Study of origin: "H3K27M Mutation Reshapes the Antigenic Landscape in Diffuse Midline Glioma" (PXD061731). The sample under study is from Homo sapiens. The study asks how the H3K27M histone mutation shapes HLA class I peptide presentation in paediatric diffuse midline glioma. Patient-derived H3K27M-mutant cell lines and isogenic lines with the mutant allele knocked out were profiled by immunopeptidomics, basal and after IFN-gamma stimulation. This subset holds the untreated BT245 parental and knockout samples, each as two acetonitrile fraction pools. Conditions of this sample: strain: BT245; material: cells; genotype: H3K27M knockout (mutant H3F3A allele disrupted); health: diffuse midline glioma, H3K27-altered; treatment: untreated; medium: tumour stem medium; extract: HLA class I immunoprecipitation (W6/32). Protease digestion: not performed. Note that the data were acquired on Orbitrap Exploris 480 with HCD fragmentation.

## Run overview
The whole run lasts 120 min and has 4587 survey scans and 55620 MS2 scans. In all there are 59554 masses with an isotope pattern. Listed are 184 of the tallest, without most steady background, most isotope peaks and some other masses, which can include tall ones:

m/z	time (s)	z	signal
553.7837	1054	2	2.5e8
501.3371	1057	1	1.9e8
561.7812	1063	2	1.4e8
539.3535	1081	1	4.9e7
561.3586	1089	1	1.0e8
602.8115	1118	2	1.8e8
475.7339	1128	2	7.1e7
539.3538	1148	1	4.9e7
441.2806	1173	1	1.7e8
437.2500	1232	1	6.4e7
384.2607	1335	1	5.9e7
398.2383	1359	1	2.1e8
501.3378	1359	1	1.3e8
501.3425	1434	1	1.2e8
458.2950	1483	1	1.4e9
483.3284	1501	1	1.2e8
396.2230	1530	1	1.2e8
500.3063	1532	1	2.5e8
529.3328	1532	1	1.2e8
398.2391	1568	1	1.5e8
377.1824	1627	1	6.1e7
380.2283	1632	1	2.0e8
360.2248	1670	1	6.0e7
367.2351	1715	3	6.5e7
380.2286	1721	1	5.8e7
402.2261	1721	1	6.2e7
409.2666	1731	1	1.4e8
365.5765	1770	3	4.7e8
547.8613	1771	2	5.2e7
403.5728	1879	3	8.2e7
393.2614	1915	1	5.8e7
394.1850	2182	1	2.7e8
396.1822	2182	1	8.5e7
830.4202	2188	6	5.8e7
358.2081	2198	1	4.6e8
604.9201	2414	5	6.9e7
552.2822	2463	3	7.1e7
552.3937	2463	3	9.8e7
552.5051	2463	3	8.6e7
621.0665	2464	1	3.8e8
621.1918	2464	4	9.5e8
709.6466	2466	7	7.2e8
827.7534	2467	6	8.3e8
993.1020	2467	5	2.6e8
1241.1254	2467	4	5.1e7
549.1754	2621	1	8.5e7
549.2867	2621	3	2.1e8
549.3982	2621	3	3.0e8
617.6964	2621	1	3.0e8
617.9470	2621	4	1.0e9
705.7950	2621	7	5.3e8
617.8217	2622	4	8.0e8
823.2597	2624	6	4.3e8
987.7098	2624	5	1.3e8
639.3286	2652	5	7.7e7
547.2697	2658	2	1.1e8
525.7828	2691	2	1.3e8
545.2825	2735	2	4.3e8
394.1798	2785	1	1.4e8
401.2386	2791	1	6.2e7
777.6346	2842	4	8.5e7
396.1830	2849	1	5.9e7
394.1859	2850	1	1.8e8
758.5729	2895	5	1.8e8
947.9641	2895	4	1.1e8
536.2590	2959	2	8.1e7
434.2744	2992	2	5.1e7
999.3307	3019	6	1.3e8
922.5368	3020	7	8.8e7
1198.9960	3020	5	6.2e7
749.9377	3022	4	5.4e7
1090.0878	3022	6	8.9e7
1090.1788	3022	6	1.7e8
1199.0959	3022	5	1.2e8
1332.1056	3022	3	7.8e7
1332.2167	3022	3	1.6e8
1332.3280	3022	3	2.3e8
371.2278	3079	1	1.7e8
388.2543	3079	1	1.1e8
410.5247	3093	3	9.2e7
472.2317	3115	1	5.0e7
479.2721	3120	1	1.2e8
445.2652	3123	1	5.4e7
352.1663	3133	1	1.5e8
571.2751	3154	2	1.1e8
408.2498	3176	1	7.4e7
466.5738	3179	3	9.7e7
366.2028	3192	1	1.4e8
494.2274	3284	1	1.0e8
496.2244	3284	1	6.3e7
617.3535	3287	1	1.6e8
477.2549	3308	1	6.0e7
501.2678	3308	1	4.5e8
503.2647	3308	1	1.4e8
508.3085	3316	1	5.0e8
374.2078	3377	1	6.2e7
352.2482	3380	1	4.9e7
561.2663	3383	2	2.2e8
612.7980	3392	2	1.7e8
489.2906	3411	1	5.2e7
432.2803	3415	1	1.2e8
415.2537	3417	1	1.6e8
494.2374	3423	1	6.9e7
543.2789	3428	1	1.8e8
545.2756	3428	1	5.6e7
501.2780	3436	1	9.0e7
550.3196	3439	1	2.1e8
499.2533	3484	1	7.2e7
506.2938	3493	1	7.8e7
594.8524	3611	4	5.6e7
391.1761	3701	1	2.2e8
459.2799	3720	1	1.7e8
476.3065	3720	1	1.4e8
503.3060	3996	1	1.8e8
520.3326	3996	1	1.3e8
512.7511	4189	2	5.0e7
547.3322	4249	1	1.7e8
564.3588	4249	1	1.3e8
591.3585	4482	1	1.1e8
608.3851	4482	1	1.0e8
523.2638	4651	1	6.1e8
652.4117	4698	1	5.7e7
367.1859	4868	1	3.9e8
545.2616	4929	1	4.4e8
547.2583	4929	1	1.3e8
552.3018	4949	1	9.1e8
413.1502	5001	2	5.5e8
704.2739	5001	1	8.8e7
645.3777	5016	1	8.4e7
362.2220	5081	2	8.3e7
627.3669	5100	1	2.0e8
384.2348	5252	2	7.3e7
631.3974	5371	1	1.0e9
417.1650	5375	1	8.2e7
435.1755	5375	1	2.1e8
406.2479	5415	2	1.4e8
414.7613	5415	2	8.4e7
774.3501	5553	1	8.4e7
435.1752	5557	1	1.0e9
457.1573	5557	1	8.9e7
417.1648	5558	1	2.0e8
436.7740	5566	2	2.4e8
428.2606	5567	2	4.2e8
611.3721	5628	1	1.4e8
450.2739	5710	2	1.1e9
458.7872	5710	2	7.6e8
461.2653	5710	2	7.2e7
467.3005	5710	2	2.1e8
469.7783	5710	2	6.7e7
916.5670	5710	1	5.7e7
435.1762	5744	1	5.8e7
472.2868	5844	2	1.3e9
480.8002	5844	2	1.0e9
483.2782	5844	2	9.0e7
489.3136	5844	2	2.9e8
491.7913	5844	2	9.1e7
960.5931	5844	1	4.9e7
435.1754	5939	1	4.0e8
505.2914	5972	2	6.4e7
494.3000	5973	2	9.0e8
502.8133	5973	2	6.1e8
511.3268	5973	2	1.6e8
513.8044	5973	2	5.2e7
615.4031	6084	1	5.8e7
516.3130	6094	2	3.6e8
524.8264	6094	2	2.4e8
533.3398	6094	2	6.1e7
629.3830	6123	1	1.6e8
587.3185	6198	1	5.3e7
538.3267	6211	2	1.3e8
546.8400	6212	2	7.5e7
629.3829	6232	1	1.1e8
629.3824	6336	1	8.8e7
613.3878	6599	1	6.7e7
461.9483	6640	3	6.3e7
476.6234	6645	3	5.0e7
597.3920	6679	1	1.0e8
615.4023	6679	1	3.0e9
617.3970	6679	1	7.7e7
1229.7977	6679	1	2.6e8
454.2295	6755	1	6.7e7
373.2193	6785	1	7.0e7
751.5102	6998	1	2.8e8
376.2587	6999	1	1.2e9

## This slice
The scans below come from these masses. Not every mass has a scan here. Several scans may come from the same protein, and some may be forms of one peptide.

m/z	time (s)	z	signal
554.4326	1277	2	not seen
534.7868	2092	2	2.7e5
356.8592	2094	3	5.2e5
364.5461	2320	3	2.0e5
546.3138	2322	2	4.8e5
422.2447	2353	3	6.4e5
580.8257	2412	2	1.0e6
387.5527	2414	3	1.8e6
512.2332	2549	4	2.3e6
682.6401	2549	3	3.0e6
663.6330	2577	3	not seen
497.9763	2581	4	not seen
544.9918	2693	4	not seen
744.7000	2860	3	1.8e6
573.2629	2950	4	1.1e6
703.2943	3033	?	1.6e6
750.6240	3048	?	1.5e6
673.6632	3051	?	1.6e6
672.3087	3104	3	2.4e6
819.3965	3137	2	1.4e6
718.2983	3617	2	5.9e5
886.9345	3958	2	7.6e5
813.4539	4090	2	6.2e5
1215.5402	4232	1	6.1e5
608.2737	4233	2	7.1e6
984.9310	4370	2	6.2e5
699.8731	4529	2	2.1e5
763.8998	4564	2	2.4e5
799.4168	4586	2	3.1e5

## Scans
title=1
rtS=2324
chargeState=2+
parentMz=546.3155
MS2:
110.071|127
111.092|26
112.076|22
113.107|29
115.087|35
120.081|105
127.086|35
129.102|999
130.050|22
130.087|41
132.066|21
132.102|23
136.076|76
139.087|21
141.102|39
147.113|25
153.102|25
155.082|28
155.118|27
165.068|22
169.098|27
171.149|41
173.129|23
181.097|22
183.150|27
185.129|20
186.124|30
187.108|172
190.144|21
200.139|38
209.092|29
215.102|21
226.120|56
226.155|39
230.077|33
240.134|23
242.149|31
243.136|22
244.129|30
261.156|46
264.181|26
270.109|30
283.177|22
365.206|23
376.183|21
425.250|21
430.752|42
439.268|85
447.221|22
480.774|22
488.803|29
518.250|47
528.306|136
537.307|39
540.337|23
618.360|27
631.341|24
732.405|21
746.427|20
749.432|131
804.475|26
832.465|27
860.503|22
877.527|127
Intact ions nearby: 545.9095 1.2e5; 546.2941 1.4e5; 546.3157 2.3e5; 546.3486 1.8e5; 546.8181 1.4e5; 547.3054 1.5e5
Peaks accounted for: a(2) 187.11 | y(6) 749.43 | y(7) 877.53 | y(7)^2 439.27 | Imm-Y 136.08 | y(7)-NH3^2 430.75 | precursor-H2O^2 537.31 | y(2)-H2O 242.15 | y(8)^2 488.80 | b(7) 832.47 | a(7) 804.48 | y(1) 132.10 | b(8)^2 480.77 | y(2)-NH3 243.14 | y(7)-NH3 860.50 | y(6)-NH3 732.41 | b(2) 215.10
Assignment: DVKGRIYQL [fairly confident]
From: Condensin complex subunit 1 (NCAPD2, Q15021)

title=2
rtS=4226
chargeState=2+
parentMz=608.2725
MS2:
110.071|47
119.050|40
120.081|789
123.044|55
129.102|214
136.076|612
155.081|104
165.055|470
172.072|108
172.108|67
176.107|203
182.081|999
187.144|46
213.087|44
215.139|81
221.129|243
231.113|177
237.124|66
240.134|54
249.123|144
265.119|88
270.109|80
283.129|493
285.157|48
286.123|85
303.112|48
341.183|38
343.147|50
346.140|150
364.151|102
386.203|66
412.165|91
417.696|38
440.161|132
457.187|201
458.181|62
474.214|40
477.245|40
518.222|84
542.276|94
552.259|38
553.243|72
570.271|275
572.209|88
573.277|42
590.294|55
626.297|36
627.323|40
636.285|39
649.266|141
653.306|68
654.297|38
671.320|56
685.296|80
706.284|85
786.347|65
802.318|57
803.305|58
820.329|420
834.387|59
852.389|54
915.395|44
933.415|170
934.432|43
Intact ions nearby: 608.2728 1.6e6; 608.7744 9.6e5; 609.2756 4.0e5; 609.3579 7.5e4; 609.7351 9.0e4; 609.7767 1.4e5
Peaks accounted for: y(1) 182.08 | Imm-F 120.08 | Imm-Y 136.08 | y(2) 283.13 | b(8) 820.33 | int(PGMGNL) 570.27 | a(2) 221.13 | int(PGMGN) 457.19 | b(2)-H2O 231.11 | b(9) 933.42 | b(3)-H2O 346.14 | b(2) 249.12 | b(6) 649.27 | int(GN) 172.07 | int(PG) 155.08 | b(3) 364.15 | y(2)-H2O 265.12 | b(7) 706.28 | int(PGM) 286.12 | b(5) 518.22 | int(LT) 215.14 | int(DPG) 270.11 | int(GNLT) 386.20 | y(8)-H2O 834.39 | b(8)-NH3 803.31 | b(8)-H2O 802.32 | y(8) 852.39 | int(PGMG) 343.15 | int(GNL) 285.16 | int(MGN) 303.11 | int(LT-CO) 187.14 | b(9)-H2O 915.40 | int(DP) 213.09
Assignment: FTDPGMGNLTY [confident]
From: Low-density lipoprotein receptor-related protein 4 (LRP4, O75096)

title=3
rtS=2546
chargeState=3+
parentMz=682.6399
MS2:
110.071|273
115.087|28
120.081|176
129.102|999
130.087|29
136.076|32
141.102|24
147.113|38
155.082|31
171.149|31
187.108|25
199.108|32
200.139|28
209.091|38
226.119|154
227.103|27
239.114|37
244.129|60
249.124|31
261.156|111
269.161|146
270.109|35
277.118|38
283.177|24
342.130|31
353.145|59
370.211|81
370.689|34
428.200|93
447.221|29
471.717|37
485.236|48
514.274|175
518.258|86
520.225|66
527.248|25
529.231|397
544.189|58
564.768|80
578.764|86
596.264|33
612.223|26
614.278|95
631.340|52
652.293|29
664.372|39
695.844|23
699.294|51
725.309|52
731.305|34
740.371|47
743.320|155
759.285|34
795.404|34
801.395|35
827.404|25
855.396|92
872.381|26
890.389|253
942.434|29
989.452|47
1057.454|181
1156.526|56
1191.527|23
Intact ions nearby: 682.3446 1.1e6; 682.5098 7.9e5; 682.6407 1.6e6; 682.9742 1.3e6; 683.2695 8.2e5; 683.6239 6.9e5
Peaks accounted for: b(10)^2 529.23 | Imm-H 110.07 | y(7) 890.39 | b(10) 1057.45 | Imm-F 120.08 | b(5) 514.27 | y(6) 743.32 | b(3)-NH3 226.12 | y(2) 269.16 | y(5) 614.28 | b(8)^2 428.20 | b(8) 855.40 | b(11)^2 578.76 | y(3) 370.21 | b(10)-H2O^2 520.23 | int(PEDSD) 544.19 | b(11) 1156.53 | y(6)-H2O 725.31 | y(4) 485.24 | y(8) 989.45 | b(7) 740.37 | int(FE) 277.12 | int(PE-H2O) 209.09 | b(9)^2 471.72 | int(TH) 239.11 | b(7)^2 370.69 | y(10)^2 596.26 | int(PE-CO) 199.11 | int(DPE) 342.13 | b(5)-NH3^2 249.12 | b(9) 942.43 | b(12)^2 652.29 | int(PE) 227.10 | y(7)-H2O 872.38 | a(8) 827.40 | y(10) 1191.53
Assignment: GGKRDPEDSDVFEEDTHL [confident]
From: Podocalyxin-like protein 2 (PODXL2, Q9NZ53)

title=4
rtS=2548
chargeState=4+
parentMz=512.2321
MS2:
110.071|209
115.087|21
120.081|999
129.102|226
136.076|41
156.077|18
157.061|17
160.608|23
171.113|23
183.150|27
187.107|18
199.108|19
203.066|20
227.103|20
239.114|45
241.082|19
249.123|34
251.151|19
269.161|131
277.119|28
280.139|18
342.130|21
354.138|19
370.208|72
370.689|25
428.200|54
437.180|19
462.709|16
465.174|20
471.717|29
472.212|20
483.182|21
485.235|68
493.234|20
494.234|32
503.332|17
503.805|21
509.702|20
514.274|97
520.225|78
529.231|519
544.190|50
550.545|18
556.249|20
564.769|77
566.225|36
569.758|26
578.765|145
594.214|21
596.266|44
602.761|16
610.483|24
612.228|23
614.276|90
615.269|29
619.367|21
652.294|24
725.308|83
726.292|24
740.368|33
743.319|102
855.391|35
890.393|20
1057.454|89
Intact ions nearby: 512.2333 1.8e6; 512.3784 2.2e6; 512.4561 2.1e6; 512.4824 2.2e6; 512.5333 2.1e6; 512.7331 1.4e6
Same neutral mass as scan 3, at another charge and at about the same time. Recurring here: that scan's b(12)^2, y(2), y(3), y(4), y(5), y(6), y(7) and y(10)^2.
Peaks accounted for: Imm-F 120.08 | b(10)^2 529.23 | Imm-H 110.07 | b(11)^2 578.77 | y(2) 269.16 | y(6) 743.32 | b(5) 514.27 | y(5) 614.28 | b(10) 1057.45 | y(6)-H2O 725.31 | b(10)-H2O^2 520.23 | y(3) 370.21 | y(4) 485.24 | b(8)^2 428.20 | int(PEDSD) 544.19 | int(TH) 239.11 | y(10)^2 596.27 | b(8) 855.39 | b(5)-NH3^2 249.12 | b(7) 740.37 | b(9)^2 471.72 | int(FE) 277.12 | b(11)-H2O^2 569.76 | b(7)^2 370.69 | b(12)^2 652.29 | int(DPE) 342.13 | int(EDTH) 483.18 | y(7) 890.39 | int(PE) 227.10 | int(DS) 203.07 | int(DTH) 354.14 | int(PE-CO) 199.11 | y(2)-H2O 251.15 | b(9)-H2O^2 462.71
Assignment: GGKRDPEDSDVFEEDTHL [confident]
From: Podocalyxin-like protein 2 (PODXL2, Q9NZ53)

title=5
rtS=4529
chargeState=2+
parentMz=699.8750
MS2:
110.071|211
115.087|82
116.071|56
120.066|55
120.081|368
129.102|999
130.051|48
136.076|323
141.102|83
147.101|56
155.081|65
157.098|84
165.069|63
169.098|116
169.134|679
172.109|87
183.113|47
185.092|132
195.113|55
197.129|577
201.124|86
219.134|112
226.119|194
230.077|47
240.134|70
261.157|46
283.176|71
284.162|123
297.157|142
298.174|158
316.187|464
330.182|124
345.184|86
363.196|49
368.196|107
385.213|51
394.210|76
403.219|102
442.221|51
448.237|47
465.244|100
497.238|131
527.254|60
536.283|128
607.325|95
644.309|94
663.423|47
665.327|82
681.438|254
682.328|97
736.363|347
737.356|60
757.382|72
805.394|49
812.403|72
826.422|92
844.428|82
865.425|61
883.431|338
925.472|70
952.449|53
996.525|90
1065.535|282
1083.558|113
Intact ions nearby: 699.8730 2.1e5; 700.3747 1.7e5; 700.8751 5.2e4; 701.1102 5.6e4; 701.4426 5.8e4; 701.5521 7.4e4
Peaks accounted for: y(3) 316.19 | Imm-F 120.08 | b(8) 736.36 | b(9) 883.43 | b(11)-H2O 1065.54 | y(3)-H2O 298.17 | int(APQ) 297.16 | int(PQAAE) 497.24 | b(6) 536.28 | int(SPV) 284.16 | b(2) 169.10 | b(11) 1083.56 | y(2) 219.13 | int(APQA) 368.20 | y(4) 403.22 | b(5) 465.24 | b(7) 607.33 | int(PQAAEF) 644.31 | b(10) 996.53 | y(2)-H2O 201.12 | a(2) 141.10 | int(PAPQ) 394.21 | b(3) 240.13 | b(9)-H2O 865.43 | y(1) 120.07 | y(4)-H2O 385.21
Assignment: APAPQAAEFLSPVT [fairly confident]
From: Reduced folate transporter (SLC19A1, P41440)

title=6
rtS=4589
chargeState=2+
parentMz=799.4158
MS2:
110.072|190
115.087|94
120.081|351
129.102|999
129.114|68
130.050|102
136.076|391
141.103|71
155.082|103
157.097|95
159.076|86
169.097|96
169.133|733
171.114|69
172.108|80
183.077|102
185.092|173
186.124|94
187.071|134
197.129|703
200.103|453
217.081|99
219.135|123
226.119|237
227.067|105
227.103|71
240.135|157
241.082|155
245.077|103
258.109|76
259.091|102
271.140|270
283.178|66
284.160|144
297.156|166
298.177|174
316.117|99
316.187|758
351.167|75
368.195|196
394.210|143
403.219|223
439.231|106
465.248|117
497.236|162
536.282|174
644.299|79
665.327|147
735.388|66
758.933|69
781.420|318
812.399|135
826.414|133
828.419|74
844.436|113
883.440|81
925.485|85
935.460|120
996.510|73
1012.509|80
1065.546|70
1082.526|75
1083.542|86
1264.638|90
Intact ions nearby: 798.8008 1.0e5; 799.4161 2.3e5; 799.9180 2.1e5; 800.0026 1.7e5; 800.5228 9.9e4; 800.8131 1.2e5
Relative to scan 5, this peptide measures about 199.08 Da heavier. Shared peaks include that scan's y(2), y(3) and y(4). Shifted by that mass: scan 5's b(8) to 935.46 (b(10) here), b(9) to 1082.53 (b(11) here).
Peaks accounted for: y(3) 316.19 | b(2) 200.10 | Imm-F 120.08 | b(3) 271.14 | y(4) 403.22 | b(4) 368.20 | y(3)-H2O 298.18 | b(6) 536.28 | int(QAP) 297.16 | int(PQAAE) 497.24 | int(APA) 240.14 | int(SPV) 284.16 | int(PAPQ) 394.21 | y(2) 219.14 | b(10) 935.46 | int(PAPQA) 465.25 | b(5) 439.23 | b(2)-NH3 183.08 | b(13)-H2O 1264.64 | a(2) 172.11 | b(11) 1082.53 | b(4)-NH3 351.17 | b(8) 735.39
Assignment: AQAPAPQAAEFLSPVT [confident]
From: Reduced folate transporter (SLC19A1, P41440)

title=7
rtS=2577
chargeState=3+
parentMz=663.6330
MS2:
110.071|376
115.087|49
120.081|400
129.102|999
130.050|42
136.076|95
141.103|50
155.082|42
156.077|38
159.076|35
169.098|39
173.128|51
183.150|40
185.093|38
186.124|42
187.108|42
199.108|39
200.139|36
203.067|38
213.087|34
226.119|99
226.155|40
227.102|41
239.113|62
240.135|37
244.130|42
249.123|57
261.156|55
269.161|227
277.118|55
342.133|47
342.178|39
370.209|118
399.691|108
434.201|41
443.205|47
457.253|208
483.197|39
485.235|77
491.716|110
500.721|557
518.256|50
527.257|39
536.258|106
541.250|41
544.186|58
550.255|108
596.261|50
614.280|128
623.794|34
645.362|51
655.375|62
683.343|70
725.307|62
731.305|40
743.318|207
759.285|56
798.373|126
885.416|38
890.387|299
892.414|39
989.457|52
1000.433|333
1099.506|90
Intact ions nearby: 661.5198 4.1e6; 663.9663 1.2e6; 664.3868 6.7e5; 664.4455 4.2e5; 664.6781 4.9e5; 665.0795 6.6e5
Relative to scan 3, the neutral mass is about 57.02 Da lighter. Shared peaks include scan 3's y(2), y(3), y(4), y(5), y(6), y(7), y(8) and y(10)^2. Moved by the same mass, divided by the ion's charge: scan 3's b(5) to 457.25 (b(4) here), b(7) to 683.34 (b(6) here), b(7)^2 to 342.18 (b(6)^2 here), b(8) to 798.37 (b(7) here), b(8)^2 to 399.69 (b(7)^2 here).
Peaks accounted for: b(9)^2 500.72 | Imm-F 120.08 | Imm-H 110.07 | b(9) 1000.43 | y(7) 890.39 | y(2) 269.16 | b(4) 457.25 | y(6) 743.32 | y(5) 614.28 | b(7) 798.37 | y(3) 370.21 | b(9)-H2O^2 491.72 | b(7)^2 399.69 | b(10)^2 550.26 | b(10) 1099.51 | y(4) 485.24 | b(6) 683.34 | y(6)-H2O 725.31 | int(TH) 239.11 | int(PEDSD) 544.19 | int(FE-CO) 249.12 | int(FE) 277.12 | y(8) 989.46 | y(10)^2 596.26 | b(8)^2 443.21 | int(DPE) 342.13 | b(2) 186.12 | int(PE) 227.10 | b(8)-H2O^2 434.20 | b(10)-H2O^2 541.25 | b(2)-NH3 169.10 | int(PE-CO) 199.11 | b(6)^2 342.18 | int(DP-CO) 185.09 | b(8) 885.42 | int(DS) 203.07 | b(11)^2 623.79 | int(DP) 213.09
Assignment: GKRDPEDSDVFEEDTHL [confident]
From: Podocalyxin-like protein 2 (PODXL2, Q9NZ53)

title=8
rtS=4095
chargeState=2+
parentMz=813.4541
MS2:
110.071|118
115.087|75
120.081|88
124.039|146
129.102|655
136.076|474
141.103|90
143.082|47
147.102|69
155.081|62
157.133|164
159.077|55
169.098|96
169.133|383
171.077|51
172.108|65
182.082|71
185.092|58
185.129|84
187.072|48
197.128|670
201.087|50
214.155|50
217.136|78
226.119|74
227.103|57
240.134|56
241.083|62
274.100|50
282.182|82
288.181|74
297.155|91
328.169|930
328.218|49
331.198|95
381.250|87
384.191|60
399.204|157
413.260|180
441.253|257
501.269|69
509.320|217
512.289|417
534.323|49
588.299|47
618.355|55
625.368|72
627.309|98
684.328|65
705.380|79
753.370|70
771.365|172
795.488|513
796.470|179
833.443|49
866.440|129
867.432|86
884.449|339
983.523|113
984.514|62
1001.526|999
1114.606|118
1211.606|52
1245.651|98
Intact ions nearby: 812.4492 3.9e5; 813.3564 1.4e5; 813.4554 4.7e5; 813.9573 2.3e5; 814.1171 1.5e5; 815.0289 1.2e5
Peaks accounted for: y(10) 1001.53 | int(PVM) 328.17 | b(5) 512.29 | int(IPVM) 441.25 | a(2) 157.13 | y(11) 1114.61 | y(10)-H2O 983.52 | int(PAQSKD) 627.31 | y(12) 1245.65 | int(PAQ) 297.16 | b(4) 381.25 | b(2) 185.13 | b(3) 282.18 | y(7) 705.38 | b(6) 625.37 | y(10)^2 501.27 | y(10)-NH3 984.51 | int(PAQS) 384.19 | y(6) 618.36 | y(8) 833.44
Assignment: AIPVMIPAQSKDGSIV [confident]
From: Coxsackievirus and adenovirus receptor (CXADR, P78310)

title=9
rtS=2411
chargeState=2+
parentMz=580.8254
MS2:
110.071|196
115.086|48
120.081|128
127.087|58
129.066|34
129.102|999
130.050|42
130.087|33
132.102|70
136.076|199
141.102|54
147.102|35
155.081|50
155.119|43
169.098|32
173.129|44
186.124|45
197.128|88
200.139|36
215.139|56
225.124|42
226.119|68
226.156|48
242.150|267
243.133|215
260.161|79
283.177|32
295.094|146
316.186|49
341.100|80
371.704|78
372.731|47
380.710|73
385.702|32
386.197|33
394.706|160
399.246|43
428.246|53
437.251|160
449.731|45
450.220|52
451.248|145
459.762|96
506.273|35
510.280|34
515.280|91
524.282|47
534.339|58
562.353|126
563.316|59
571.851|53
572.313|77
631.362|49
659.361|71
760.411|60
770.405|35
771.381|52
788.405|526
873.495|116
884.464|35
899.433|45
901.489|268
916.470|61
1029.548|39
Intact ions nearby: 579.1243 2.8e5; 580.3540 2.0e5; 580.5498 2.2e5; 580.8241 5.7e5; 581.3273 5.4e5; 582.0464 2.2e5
Peaks accounted for: b(6) 788.41 | b(7) 901.49 | y(2)-H2O 242.15 | y(2)-NH3 243.13 | Imm-Y 136.08 | b(6)^2 394.71 | b(7)^2 451.25 | a(7) 873.50 | b(8)^2 515.28 | y(2) 260.16 | precursor-NH3^2 572.31 | b(5) 659.36 | y(1) 132.10 | a(6) 760.41 | b(6)-NH3 771.38 | b(3) 399.25 | b(8) 1029.55 | b(7)-NH3 884.46 | b(8)-H2O^2 506.27 | b(6)-NH3^2 386.20 | b(6)-H2O^2 385.70
Assignment: KRNPYEIQL [confident]
From: Pentraxin-related protein PTX3 (PTX3, P26022)

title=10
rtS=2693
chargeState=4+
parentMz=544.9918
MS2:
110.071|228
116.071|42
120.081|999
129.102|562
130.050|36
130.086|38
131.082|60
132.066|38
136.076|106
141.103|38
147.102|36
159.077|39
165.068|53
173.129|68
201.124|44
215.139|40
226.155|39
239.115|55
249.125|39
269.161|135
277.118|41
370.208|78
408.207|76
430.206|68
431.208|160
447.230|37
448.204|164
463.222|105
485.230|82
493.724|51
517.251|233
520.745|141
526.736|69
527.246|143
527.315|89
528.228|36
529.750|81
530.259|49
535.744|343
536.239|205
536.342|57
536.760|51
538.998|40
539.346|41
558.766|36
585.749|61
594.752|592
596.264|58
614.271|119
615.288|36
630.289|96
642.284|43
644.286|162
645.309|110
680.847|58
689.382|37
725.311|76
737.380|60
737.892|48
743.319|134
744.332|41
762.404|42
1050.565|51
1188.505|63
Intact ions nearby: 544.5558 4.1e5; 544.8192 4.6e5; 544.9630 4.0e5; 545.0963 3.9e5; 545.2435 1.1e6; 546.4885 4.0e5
Compared with scan 4, this peptide measures about 131.04 Da heavier. Recurring here: scan 4's y(2), y(3), y(4), y(5), y(6) and y(10)^2. Moved by the same mass, divided by the ion's charge: scan 4's b(5) to 645.31 (b(6) here), b(8)^2 to 493.72 (b(9)^2 here), b(10) to 1188.51 (b(11) here), b(10)^2 to 594.75 (b(11)^2 here), b(11)^2 to 644.29 (b(12)^2 here).
Peaks accounted for: Imm-F 120.08 | b(11)^2 594.75 | Imm-H 110.07 | b(12)^2 644.29 | y(2) 269.16 | y(6) 743.32 | y(5) 614.27 | b(6) 645.31 | y(4) 485.23 | y(3) 370.21 | y(6)-H2O 725.31 | b(11) 1188.51 | b(11)-H2O^2 585.75 | y(10)^2 596.26 | int(TH) 239.12 | b(9)^2 493.72 | int(FE) 277.12 | int(FE-CO) 249.13 | b(10)-H2O^2 528.23
Assignment: MGGKRDPEDSDVFEEDTHL [confident]
From: Podocalyxin-like protein 2 (PODXL2, Q9NZ53)

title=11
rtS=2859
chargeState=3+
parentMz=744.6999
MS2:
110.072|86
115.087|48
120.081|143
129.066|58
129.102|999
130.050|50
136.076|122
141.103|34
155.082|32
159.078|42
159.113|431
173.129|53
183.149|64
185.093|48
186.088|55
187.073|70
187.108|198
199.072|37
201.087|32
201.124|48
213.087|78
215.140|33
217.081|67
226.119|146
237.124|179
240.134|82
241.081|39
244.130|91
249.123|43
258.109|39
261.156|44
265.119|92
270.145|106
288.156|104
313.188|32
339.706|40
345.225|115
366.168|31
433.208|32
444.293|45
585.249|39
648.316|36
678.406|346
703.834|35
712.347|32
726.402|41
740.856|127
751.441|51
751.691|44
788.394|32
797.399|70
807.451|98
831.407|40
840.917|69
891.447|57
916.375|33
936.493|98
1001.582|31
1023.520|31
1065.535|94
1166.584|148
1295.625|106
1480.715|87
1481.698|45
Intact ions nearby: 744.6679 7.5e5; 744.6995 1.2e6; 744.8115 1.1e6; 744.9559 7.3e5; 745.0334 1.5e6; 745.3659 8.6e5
Peaks accounted for: a(2) 159.11 | y(6) 678.41 | b(2) 187.11 | int(TY-CO) 237.12 | y(10) 1166.58 | y(13)^2 740.86 | Imm-Y 136.08 | y(3) 345.23 | y(11) 1295.63 | b(3)-H2O 270.15 | b(3) 288.16 | y(8) 936.49 | y(7) 807.45 | y(9) 1065.54 | int(TY) 265.12 | y(13) 1480.72 | Imm-H 110.07 | y(14)^2 797.40 | y(15)^2 840.92 | y(16)^2 891.45 | int(GQ) 186.09 | int(VT-CO) 173.13 | int(VT) 201.12 | y(4) 444.29 | y(6)^2 339.71 | int(QE) 258.11 | y(11)^2 648.32 | y(12)-NH3^2 703.83 | b(4)-H2O 433.21 | y(14)-H2O^2 788.39 | y(12)^2 712.35 | int(TYT) 366.17
Assignment: SVTYTSLGQETEEEPHVRVA [confident]
From: Solute carrier family 35 member F1 (SLC35F1, Q5T1Q4)

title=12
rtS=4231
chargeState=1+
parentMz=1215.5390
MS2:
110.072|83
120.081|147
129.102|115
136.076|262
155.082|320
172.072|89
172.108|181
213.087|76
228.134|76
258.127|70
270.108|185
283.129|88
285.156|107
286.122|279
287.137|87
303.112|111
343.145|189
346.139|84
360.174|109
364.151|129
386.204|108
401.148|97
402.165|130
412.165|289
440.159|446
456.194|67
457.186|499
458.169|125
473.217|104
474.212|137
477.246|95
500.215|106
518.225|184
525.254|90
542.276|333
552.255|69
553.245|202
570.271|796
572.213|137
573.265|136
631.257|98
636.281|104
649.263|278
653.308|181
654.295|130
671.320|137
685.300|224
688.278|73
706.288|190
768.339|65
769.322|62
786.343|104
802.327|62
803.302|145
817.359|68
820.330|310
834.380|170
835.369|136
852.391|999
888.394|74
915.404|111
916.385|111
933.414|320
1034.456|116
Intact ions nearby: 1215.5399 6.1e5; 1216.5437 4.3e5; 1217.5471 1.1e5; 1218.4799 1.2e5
Same neutral mass as scan 2, at another charge and at about the same time. The peaks in common include scan 2's b(3), b(5), b(6), b(7), b(8), b(9), y(2) and y(8).
Peaks accounted for: y(8) 852.39 | int(PGMGNL) 570.27 | int(PGMGN) 457.19 | b(9) 933.41 | b(8) 820.33 | int(PGM) 286.12 | b(6) 649.26 | Imm-Y 136.08 | b(7) 706.29 | int(PGMG) 343.15 | int(DPG) 270.11 | b(5) 518.23 | y(8)-H2O 834.38 | Imm-F 120.08 | b(8)-NH3 803.30 | y(8)-NH3 835.37 | b(3) 364.15 | b(10) 1034.46 | b(9)-H2O 915.40 | int(MGN) 303.11 | b(9)-NH3 916.39 | int(GNLT) 386.20 | int(GNL) 285.16 | b(5)-H2O 500.22 | b(6)-H2O 631.26 | int(DPGM) 401.15 | y(2) 283.13 | b(7)-H2O 688.28 | b(8)-H2O 802.33
Assignment: FTDPGMGNLTY [confident]
From: Low-density lipoprotein receptor-related protein 4 (LRP4, O75096)

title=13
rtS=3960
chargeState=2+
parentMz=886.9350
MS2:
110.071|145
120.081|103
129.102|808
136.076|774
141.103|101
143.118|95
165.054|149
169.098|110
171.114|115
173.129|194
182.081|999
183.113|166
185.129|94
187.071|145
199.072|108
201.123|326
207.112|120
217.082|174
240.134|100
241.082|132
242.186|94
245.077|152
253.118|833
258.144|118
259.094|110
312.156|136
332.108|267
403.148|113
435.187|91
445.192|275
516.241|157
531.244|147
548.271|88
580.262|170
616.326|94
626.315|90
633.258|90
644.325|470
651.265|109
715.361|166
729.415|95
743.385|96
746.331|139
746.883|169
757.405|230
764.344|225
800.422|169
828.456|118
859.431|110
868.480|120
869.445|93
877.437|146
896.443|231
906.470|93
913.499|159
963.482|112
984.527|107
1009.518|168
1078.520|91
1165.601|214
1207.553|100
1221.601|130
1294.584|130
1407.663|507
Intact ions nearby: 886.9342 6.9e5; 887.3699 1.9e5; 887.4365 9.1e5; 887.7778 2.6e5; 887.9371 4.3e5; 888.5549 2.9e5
Peaks accounted for: y(1) 182.08 | y(2) 253.12 | Imm-Y 136.08 | b(13) 1407.66 | b(2) 201.12 | b(4) 445.19 | int(SED) 332.11 | y(8) 896.44 | b(7) 764.34 | y(11) 1165.60 | a(2) 173.13 | int(SE) 217.08 | y(9) 1009.52 | b(2)-H2O 183.11 | int(ED) 245.08 | b(8) 877.44 | int(EG) 187.07 | b(7)-H2O 746.33 | b(3)-H2O 312.16 | b(11) 1221.60 | int(GI) 171.11 | int(TDEG) 403.15 | int(SE-H2O) 199.07 | int(GI-CO) 143.12 | int(IA) 185.13 | int(LK) 242.19 | int(DYGV) 435.19
Assignment: LSEDYGVLKTDEGIAY [confident]
From: Peroxiredoxin-2 (PRDX2, P32119)

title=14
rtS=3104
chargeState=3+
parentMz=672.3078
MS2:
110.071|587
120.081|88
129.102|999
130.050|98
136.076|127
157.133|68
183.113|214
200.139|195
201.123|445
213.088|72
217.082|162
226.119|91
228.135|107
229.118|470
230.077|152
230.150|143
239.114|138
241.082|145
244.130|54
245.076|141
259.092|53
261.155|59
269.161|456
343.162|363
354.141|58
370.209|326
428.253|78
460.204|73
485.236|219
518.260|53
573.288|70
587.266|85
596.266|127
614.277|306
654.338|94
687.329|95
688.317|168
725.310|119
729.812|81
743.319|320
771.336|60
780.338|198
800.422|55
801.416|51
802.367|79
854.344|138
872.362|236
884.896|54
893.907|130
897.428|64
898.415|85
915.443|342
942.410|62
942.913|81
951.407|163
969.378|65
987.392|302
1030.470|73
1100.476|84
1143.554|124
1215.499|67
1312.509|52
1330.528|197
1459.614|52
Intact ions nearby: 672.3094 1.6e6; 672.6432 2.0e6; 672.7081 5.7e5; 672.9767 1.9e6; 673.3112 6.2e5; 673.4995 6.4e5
Peaks accounted for: Imm-H 110.07 | b(2) 229.12 | y(2) 269.16 | a(2) 201.12 | b(3) 343.16 | b(8) 915.44 | y(3) 370.21 | y(6) 743.32 | y(5) 614.28 | y(8) 987.39 | y(7) 872.36 | y(4) 485.24 | y(13)^2 780.34 | y(11) 1330.53 | int(NL-CO) 200.14 | y(16)^2 951.41 | int(DT) 217.08 | int(DN) 230.08 | int(EE-H2O) 241.08 | int(TK) 230.15 | int(DE) 245.08 | int(TH) 239.11 | y(7)-H2O 854.34 | y(15)^2 893.91 | y(5)-H2O 596.27 | b(10) 1143.55 | y(6)-H2O 725.31 | int(NL) 228.14 | b(8)-NH3 898.42 | y(9) 1100.48 | y(16)-NH3^2 942.91 | y(12)^2 729.81 | int(TKDD) 460.20 | y(10) 1215.50 | y(8)-H2O 969.38 | b(8)-H2O 897.43 | b(16)^2 942.41 | y(13)-H2O^2 771.34 | int(DTH) 354.14 | b(7) 800.42 | int(KD) 244.13 | y(15)-H2O^2 884.90 | int(EE) 259.09 | y(11)-H2O 1312.51
Assignment: LDNLTKDDLDEEEDTHL [confident]
From: Podocalyxin (PODXL, O00592)

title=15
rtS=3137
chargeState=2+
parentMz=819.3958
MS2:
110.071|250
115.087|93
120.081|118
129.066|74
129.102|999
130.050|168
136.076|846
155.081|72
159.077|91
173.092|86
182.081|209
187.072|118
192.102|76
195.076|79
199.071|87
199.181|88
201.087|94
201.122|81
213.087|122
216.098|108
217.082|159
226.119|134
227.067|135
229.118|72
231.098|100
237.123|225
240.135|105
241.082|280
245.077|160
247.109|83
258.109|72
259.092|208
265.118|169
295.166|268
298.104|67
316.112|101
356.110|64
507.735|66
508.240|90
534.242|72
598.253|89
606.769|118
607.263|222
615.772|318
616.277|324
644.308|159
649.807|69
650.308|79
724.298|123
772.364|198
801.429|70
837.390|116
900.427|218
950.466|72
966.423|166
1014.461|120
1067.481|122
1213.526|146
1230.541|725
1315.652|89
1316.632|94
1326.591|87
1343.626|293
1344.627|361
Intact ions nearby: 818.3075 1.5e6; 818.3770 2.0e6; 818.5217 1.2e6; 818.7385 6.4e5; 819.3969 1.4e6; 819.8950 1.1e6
Peaks accounted for: Imm-Y 136.08 | b(10) 1230.54 | b(11) iso1 1344.63 | b(10)^2 iso1 616.28 | b(10)^2 615.77 | b(11) 1343.63 | y(2) 295.17 | Imm-H 110.07 | a(2) 237.12 | b(10)-NH3^2 607.26 | b(7) 900.43 | y(1) 182.08 | b(6) 772.36 | b(2) 265.12 | b(5) 644.31 | int(TD) 217.08 | b(10)-NH3 1213.53 | int(TE-H2O) 213.09 | b(8) 1014.46 | b(10)-H2O^2 606.77 | int(NT) 216.10 | int(TE) 231.10 | b(11)-NH3 1326.59 | int(TD-H2O) 199.07 | b(2)-H2O 247.11 | int(DL-CO) 201.12 | int(DL) 229.12 | b(8)^2 507.74
Assignment: YTELHQQNTDLIY [confident]
From: Golgin subfamily A member 5 (GOLGA5, Q8TBA6)

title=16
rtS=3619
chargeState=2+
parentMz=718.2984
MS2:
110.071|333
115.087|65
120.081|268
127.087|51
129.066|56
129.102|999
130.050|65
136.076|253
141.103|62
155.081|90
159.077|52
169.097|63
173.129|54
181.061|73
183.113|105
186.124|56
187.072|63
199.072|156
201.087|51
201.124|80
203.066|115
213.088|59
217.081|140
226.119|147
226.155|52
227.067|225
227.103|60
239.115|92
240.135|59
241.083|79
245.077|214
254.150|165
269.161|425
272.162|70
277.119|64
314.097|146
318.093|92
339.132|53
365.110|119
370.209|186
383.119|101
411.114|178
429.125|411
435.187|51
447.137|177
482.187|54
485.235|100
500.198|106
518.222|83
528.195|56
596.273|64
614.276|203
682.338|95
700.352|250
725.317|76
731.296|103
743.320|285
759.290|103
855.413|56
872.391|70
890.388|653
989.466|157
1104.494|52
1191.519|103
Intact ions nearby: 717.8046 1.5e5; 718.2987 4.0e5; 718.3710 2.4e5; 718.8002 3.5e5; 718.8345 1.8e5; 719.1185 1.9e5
Against scan 7, the neutral mass is about 553.29 Da lighter. Recurring here: scan 7's y(2), y(3), y(4), y(5), y(6), y(7), y(8) and y(10)^2. Shifted by that mass: scan 7's b(7) to 245.08 (b(2) here), b(9) to 447.14 (b(4) here).
Peaks accounted for: y(7) 890.39 | y(2) 269.16 | b(4)-H2O 429.13 | Imm-H 110.07 | y(6) 743.32 | Imm-F 120.08 | b(2)-H2O 227.07 | b(2) 245.08 | y(5) 614.28 | y(3) 370.21 | b(4) 447.14 | y(8) 989.47 | b(3)-H2O 314.10 | a(2) 217.08 | int(DS) 203.07 | y(10) 1191.52 | y(4) 485.24 | int(DSD) 318.09 | int(TH) 239.12 | y(6)-H2O 725.32 | y(7)-H2O 872.39 | int(FE) 277.12 | y(10)^2 596.27 | b(5)-H2O 528.20 | y(9) 1104.49
Assignment: EDSDVFEEDTHL [confident]
From: Podocalyxin-like protein 2 (PODXL2, Q9NZ53)

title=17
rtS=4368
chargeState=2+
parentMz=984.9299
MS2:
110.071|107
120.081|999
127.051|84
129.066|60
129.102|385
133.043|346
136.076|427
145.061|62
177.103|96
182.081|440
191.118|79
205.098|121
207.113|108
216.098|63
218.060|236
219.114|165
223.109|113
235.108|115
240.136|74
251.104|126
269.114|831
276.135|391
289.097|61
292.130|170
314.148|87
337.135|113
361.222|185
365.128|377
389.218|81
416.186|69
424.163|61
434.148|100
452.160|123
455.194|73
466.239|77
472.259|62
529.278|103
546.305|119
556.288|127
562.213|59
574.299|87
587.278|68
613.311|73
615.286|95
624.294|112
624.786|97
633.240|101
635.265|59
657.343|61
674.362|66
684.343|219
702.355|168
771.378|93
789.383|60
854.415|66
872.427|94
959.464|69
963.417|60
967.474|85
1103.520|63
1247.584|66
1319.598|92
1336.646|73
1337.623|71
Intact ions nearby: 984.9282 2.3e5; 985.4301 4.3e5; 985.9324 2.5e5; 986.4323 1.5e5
Peaks accounted for: Imm-F 120.08 | y(2) 269.11 | y(1) 182.08 | Imm-Y 136.08 | b(3) 276.14 | int(C[Carbamidomethyl]GF) 365.13 | Imm-C(cam) 133.04 | int(C[Carbamidomethyl]G) 218.06 | b(9)-H2O 684.34 | a(4) 361.22 | int(GFS) 292.13 | b(9) 702.36 | b(2) 219.11 | b(7)-H2O 556.29 | y(2)-H2O 251.10 | int(C[Carbamidomethyl]GFS) 452.16 | int(GF) 205.10 | a(7) 546.31 | int(FS) 235.11 | int(FS-CO) 207.11 | y(5) 633.24 | int(GF-CO) 177.10 | b(11)-H2O 872.43 | b(10)-H2O 771.38 | b(7) 574.30 | int(SG-H2O) 127.05 | b(4) 389.22 | a(2) 191.12 | y(4)-H2O 455.19 | b(8)-H2O 613.31 | y(3) 416.19 | b(12)-H2O 959.46 | a(9) 674.36 | int(GAS) 216.10 | b(14)-H2O 1103.52 | int(SG) 145.06 | int(GAC[Carbamidomethyl]) 289.10 | b(10) 789.38 | int(AG) 129.07
Assignment: FAGLGGAGASTSGSSGAC[Carbamidomethyl]GFSY [fairly confident]
From: Melanoma-associated antigen D2 (MAGED2, Q9UNF1)

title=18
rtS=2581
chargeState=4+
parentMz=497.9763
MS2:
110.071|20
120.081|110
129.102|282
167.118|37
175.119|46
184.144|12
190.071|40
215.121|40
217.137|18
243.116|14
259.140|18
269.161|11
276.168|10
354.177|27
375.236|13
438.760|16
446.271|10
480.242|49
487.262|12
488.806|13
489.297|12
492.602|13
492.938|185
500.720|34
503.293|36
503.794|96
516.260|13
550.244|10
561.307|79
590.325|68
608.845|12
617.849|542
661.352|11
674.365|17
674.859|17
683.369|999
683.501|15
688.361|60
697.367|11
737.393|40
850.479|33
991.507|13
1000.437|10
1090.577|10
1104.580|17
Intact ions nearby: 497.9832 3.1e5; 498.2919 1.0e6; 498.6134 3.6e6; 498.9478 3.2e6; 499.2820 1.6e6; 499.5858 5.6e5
Same neutral mass as scan 7, at another charge and at about the same time. Shared peaks include scan 7's b(9), b(9)^2, b(10)^2 and y(2).
Peaks accounted for: Imm-F 120.08 | b(9)^2 500.72 | Imm-H 110.07 | y(2) 269.16 | b(10)^2 550.24 | b(9) 1000.44
Assignment: GKRDPEDSDVFEEDTHL [tentative]
From: Podocalyxin-like protein 2 (PODXL2, Q9NZ53), if the peptide is right

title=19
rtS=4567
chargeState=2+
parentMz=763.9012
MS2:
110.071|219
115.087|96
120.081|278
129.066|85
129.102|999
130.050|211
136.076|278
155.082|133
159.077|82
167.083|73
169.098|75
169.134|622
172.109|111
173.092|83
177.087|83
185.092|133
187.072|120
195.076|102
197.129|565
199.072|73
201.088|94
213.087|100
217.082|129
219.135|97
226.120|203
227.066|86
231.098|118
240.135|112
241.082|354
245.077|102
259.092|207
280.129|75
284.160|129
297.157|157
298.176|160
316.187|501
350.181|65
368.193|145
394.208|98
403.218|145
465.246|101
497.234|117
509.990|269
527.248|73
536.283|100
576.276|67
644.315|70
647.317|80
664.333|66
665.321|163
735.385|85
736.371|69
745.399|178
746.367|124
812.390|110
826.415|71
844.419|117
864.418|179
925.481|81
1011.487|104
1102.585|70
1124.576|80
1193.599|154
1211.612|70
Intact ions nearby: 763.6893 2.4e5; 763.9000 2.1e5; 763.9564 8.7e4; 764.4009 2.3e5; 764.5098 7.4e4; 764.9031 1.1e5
Compared with scan 6, the neutral mass is about 71.03 Da lighter. The peaks in common include scan 6's y(2), y(3) and y(4). Shifted by that mass: scan 6's b(5) to 368.19 (b(4) here), b(6) to 465.25 (b(5) here), b(10) to 864.42 (b(9) here), b(11) to 1011.49 (b(10) here).
Peaks accounted for: y(3) 316.19 | Imm-F 120.08 | b(9) 864.42 | y(3)-H2O 298.18 | b(3) 297.16 | b(12)-H2O 1193.60 | y(4) 403.22 | b(4) 368.19 | int(SPV) 284.16 | int(PQAAE) 497.23 | int(APA) 240.14 | a(2) 172.11 | b(10) 1011.49 | b(5) 465.25 | int(PAPQAA) 536.28 | int(PAPQ) 394.21 | y(2) 219.14 | b(8) 735.39 | b(7)-NH3 647.32 | b(11) 1124.58 | b(3)-NH3 280.13 | b(12) 1211.61 | b(6)-NH3 576.28 | b(7) 664.33 | b(4)-H2O 350.18
Assignment: QAPAPQAAEFLSPVT [confident]
From: Reduced folate transporter (SLC19A1, P41440)

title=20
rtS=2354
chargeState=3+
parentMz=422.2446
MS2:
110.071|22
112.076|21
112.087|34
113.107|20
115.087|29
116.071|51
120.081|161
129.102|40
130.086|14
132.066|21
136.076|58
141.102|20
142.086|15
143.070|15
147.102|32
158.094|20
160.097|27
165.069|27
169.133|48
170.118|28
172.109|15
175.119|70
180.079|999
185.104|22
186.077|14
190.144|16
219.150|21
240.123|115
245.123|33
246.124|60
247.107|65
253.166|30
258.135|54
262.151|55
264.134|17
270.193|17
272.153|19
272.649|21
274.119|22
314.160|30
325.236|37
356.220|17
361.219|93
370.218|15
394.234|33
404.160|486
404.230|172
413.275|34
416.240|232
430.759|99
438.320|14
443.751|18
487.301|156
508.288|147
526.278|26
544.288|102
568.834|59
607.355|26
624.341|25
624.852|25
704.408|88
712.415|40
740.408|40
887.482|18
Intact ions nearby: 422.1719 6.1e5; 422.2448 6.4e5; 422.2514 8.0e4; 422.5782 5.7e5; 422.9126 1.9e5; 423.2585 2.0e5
Peaks accounted for: precursor-H2O^3 416.24 | Imm-F 120.08 | y(8)^2 487.30 | y(4) 508.29 | b(4)-NH3 544.29 | y(7)^2 430.76 | y(3) 361.22 | y(6) 704.41 | y(1) 175.12 | y(9)^2 568.83 | Imm-Y 136.08 | y(2) 262.15 | b(6)-NH3 740.41 | Imm-R-NH3 112.09 | y(2)-NH3 245.12 | y(5) 607.36 | b(2)-H2O 274.12 | b(4)-NH3^2 272.65 | y(1)-NH3 158.09 | b(4)-H2O^2 272.15 | b(7)-H2O^2 443.75 | b(7)-NH3 887.48 | a(2) 264.13 | y(3)-H2O^2 172.11 | b(6)-H2O^2 370.22
Assignment: QYIRPVFVSR [confident]
From: Lysophosphatidylcholine acyltransferase 1 (LPCAT1, Q8NF37)

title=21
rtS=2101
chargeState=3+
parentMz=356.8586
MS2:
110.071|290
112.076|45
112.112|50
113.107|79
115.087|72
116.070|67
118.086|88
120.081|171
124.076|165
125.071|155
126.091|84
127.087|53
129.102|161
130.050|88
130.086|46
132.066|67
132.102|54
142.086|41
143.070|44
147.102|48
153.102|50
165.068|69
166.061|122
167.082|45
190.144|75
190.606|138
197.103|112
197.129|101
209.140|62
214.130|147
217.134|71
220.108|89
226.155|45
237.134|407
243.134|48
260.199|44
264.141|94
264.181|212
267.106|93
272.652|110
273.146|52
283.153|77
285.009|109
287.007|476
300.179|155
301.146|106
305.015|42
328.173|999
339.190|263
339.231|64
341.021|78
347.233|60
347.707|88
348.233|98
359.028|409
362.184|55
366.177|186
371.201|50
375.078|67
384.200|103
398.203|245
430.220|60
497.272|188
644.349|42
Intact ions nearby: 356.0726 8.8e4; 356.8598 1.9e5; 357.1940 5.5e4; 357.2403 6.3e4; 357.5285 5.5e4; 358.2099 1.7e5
Peaks accounted for: b(3) 328.17 | Imm-H 110.07 | y(3) 398.20 | y(4) 497.27 | int(VHE) 366.18 | Imm-F 120.08 | a(3) 300.18 | b(2) 214.13 | b(2)-NH3 197.10 | int(FVH) 384.20 | y(1) 132.10 | y(6)^2 371.20 | y(2)-H2O 243.13
Assignment: GRNPFVHEL [confident]
From: Lysophosphatidylcholine acyltransferase 1 (LPCAT1, Q8NF37)

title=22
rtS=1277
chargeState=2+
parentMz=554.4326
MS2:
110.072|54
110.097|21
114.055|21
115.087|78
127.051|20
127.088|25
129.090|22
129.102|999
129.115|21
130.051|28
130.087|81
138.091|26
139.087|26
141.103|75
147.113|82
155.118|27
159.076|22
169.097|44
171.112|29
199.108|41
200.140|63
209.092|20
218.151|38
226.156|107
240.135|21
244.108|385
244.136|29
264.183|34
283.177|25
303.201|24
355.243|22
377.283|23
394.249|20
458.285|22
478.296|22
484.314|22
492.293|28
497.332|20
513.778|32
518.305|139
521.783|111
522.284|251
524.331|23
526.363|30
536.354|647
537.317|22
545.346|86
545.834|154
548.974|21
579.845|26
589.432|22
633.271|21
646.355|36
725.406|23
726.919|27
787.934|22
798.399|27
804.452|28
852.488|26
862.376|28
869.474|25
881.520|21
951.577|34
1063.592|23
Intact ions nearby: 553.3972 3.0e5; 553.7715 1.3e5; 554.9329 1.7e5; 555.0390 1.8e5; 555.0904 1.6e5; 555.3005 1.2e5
Peaks accounted for: none made
Assignment: not identified

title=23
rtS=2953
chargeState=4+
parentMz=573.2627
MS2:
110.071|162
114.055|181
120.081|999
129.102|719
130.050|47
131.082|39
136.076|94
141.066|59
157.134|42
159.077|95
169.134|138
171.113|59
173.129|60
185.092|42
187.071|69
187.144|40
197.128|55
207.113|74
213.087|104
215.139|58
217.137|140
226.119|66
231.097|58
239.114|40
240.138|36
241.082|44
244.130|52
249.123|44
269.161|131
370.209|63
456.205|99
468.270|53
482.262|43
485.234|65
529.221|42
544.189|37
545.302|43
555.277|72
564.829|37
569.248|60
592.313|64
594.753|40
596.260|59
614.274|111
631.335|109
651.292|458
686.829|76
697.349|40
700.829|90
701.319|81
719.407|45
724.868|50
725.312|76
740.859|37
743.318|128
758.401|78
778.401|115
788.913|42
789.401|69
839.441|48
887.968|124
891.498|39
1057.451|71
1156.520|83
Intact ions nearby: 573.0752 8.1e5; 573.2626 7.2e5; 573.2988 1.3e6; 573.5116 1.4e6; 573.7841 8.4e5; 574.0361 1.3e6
Compared with scan 10, this peptide measures about 113.08 Da heavier. Recurring here: scan 10's y(2), y(3), y(4), y(5), y(6) and y(10)^2. Shifted by that mass, divided by the ion's charge: that scan's b(6) to 758.40 (b(7) here), b(11)^2 to 651.29 (b(12)^2 here), b(12)^2 to 700.83 (b(13)^2 here).
Peaks accounted for: Imm-F 120.08 | b(12)^2 651.29 | Imm-H 110.07 | a(2) 217.14 | y(2) 269.16 | y(6) 743.32 | y(5) 614.27 | b(13)^2 700.83 | b(7) 758.40 | y(6)-H2O 725.31 | y(4) 485.23 | y(3) 370.21 | y(10)^2 596.26 | int(PEDSD) 544.19
Assignment: LMGGKRDPEDSDVFEEDTHL [fairly confident]
From: Podocalyxin-like protein 2 (PODXL2, Q9NZ53)

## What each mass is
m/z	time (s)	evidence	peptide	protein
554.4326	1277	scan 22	unassigned	-
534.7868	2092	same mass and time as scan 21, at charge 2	GRNPFVHEL	LPCAT1
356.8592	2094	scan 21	GRNPFVHEL	LPCAT1
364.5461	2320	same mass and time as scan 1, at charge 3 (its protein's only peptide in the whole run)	DVKGRIYQL	NCAPD2 (rests on one peptide)
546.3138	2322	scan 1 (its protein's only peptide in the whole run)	DVKGRIYQL	NCAPD2 (rests on one peptide)
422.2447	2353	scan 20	QYIRPVFVSR	LPCAT1
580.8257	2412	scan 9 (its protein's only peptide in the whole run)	KRNPYEIQL	PTX3 (rests on one peptide)
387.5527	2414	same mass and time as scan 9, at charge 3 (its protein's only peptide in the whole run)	KRNPYEIQL	PTX3 (rests on one peptide)
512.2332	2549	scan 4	GGKRDPEDSDVFEEDTHL	PODXL2
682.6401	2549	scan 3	GGKRDPEDSDVFEEDTHL	PODXL2
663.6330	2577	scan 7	GKRDPEDSDVFEEDTHL	PODXL2
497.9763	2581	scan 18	GKRDPEDSDVFEEDTHL (uncertain)	PODXL2, if the peptide is right
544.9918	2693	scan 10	MGGKRDPEDSDVFEEDTHL	PODXL2
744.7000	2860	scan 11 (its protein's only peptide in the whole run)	SVTYTSLGQETEEEPHVRVA	SLC35F1 (rests on one peptide)
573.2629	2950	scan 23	LMGGKRDPEDSDVFEEDTHL	PODXL2
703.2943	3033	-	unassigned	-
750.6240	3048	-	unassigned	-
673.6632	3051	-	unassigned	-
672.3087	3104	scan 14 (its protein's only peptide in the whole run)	LDNLTKDDLDEEEDTHL	PODXL (rests on one peptide)
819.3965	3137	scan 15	YTELHQQNTDLIY	GOLGA5
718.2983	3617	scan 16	EDSDVFEEDTHL	PODXL2
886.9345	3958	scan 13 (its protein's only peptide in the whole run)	LSEDYGVLKTDEGIAY	PRDX2 (rests on one peptide)
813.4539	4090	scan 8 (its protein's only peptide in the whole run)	AIPVMIPAQSKDGSIV	CXADR (rests on one peptide)
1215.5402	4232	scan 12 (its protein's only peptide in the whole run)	FTDPGMGNLTY	LRP4 (rests on one peptide)
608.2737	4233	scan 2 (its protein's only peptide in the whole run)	FTDPGMGNLTY	LRP4 (rests on one peptide)
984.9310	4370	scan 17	FAGLGGAGASTSGSSGAC[Carbamidomethyl]GFSY	MAGED2
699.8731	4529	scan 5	APAPQAAEFLSPVT	SLC19A1
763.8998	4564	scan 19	QAPAPQAAEFLSPVT	SLC19A1
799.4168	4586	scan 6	AQAPAPQAAEFLSPVT	SLC19A1

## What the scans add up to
- Scans 3, 4, 7, 10, 16 and 23: 5 peptides of Podocalyxin-like protein 2 (PODXL2, Q9NZ53). These scans cover residues 586-605 of its 605 residues. Scan 18 may belong here too.
- Scans 5, 6 and 19: 3 peptides of Reduced folate transporter (SLC19A1, P41440). These scans cover residues 526-541 of its 591 residues.
- Scans 20 and 21: 2 peptides of Lysophosphatidylcholine acyltransferase 1 (LPCAT1, Q8NF37). These scans cover residues 28-36 and 168-177 of its 534 residues.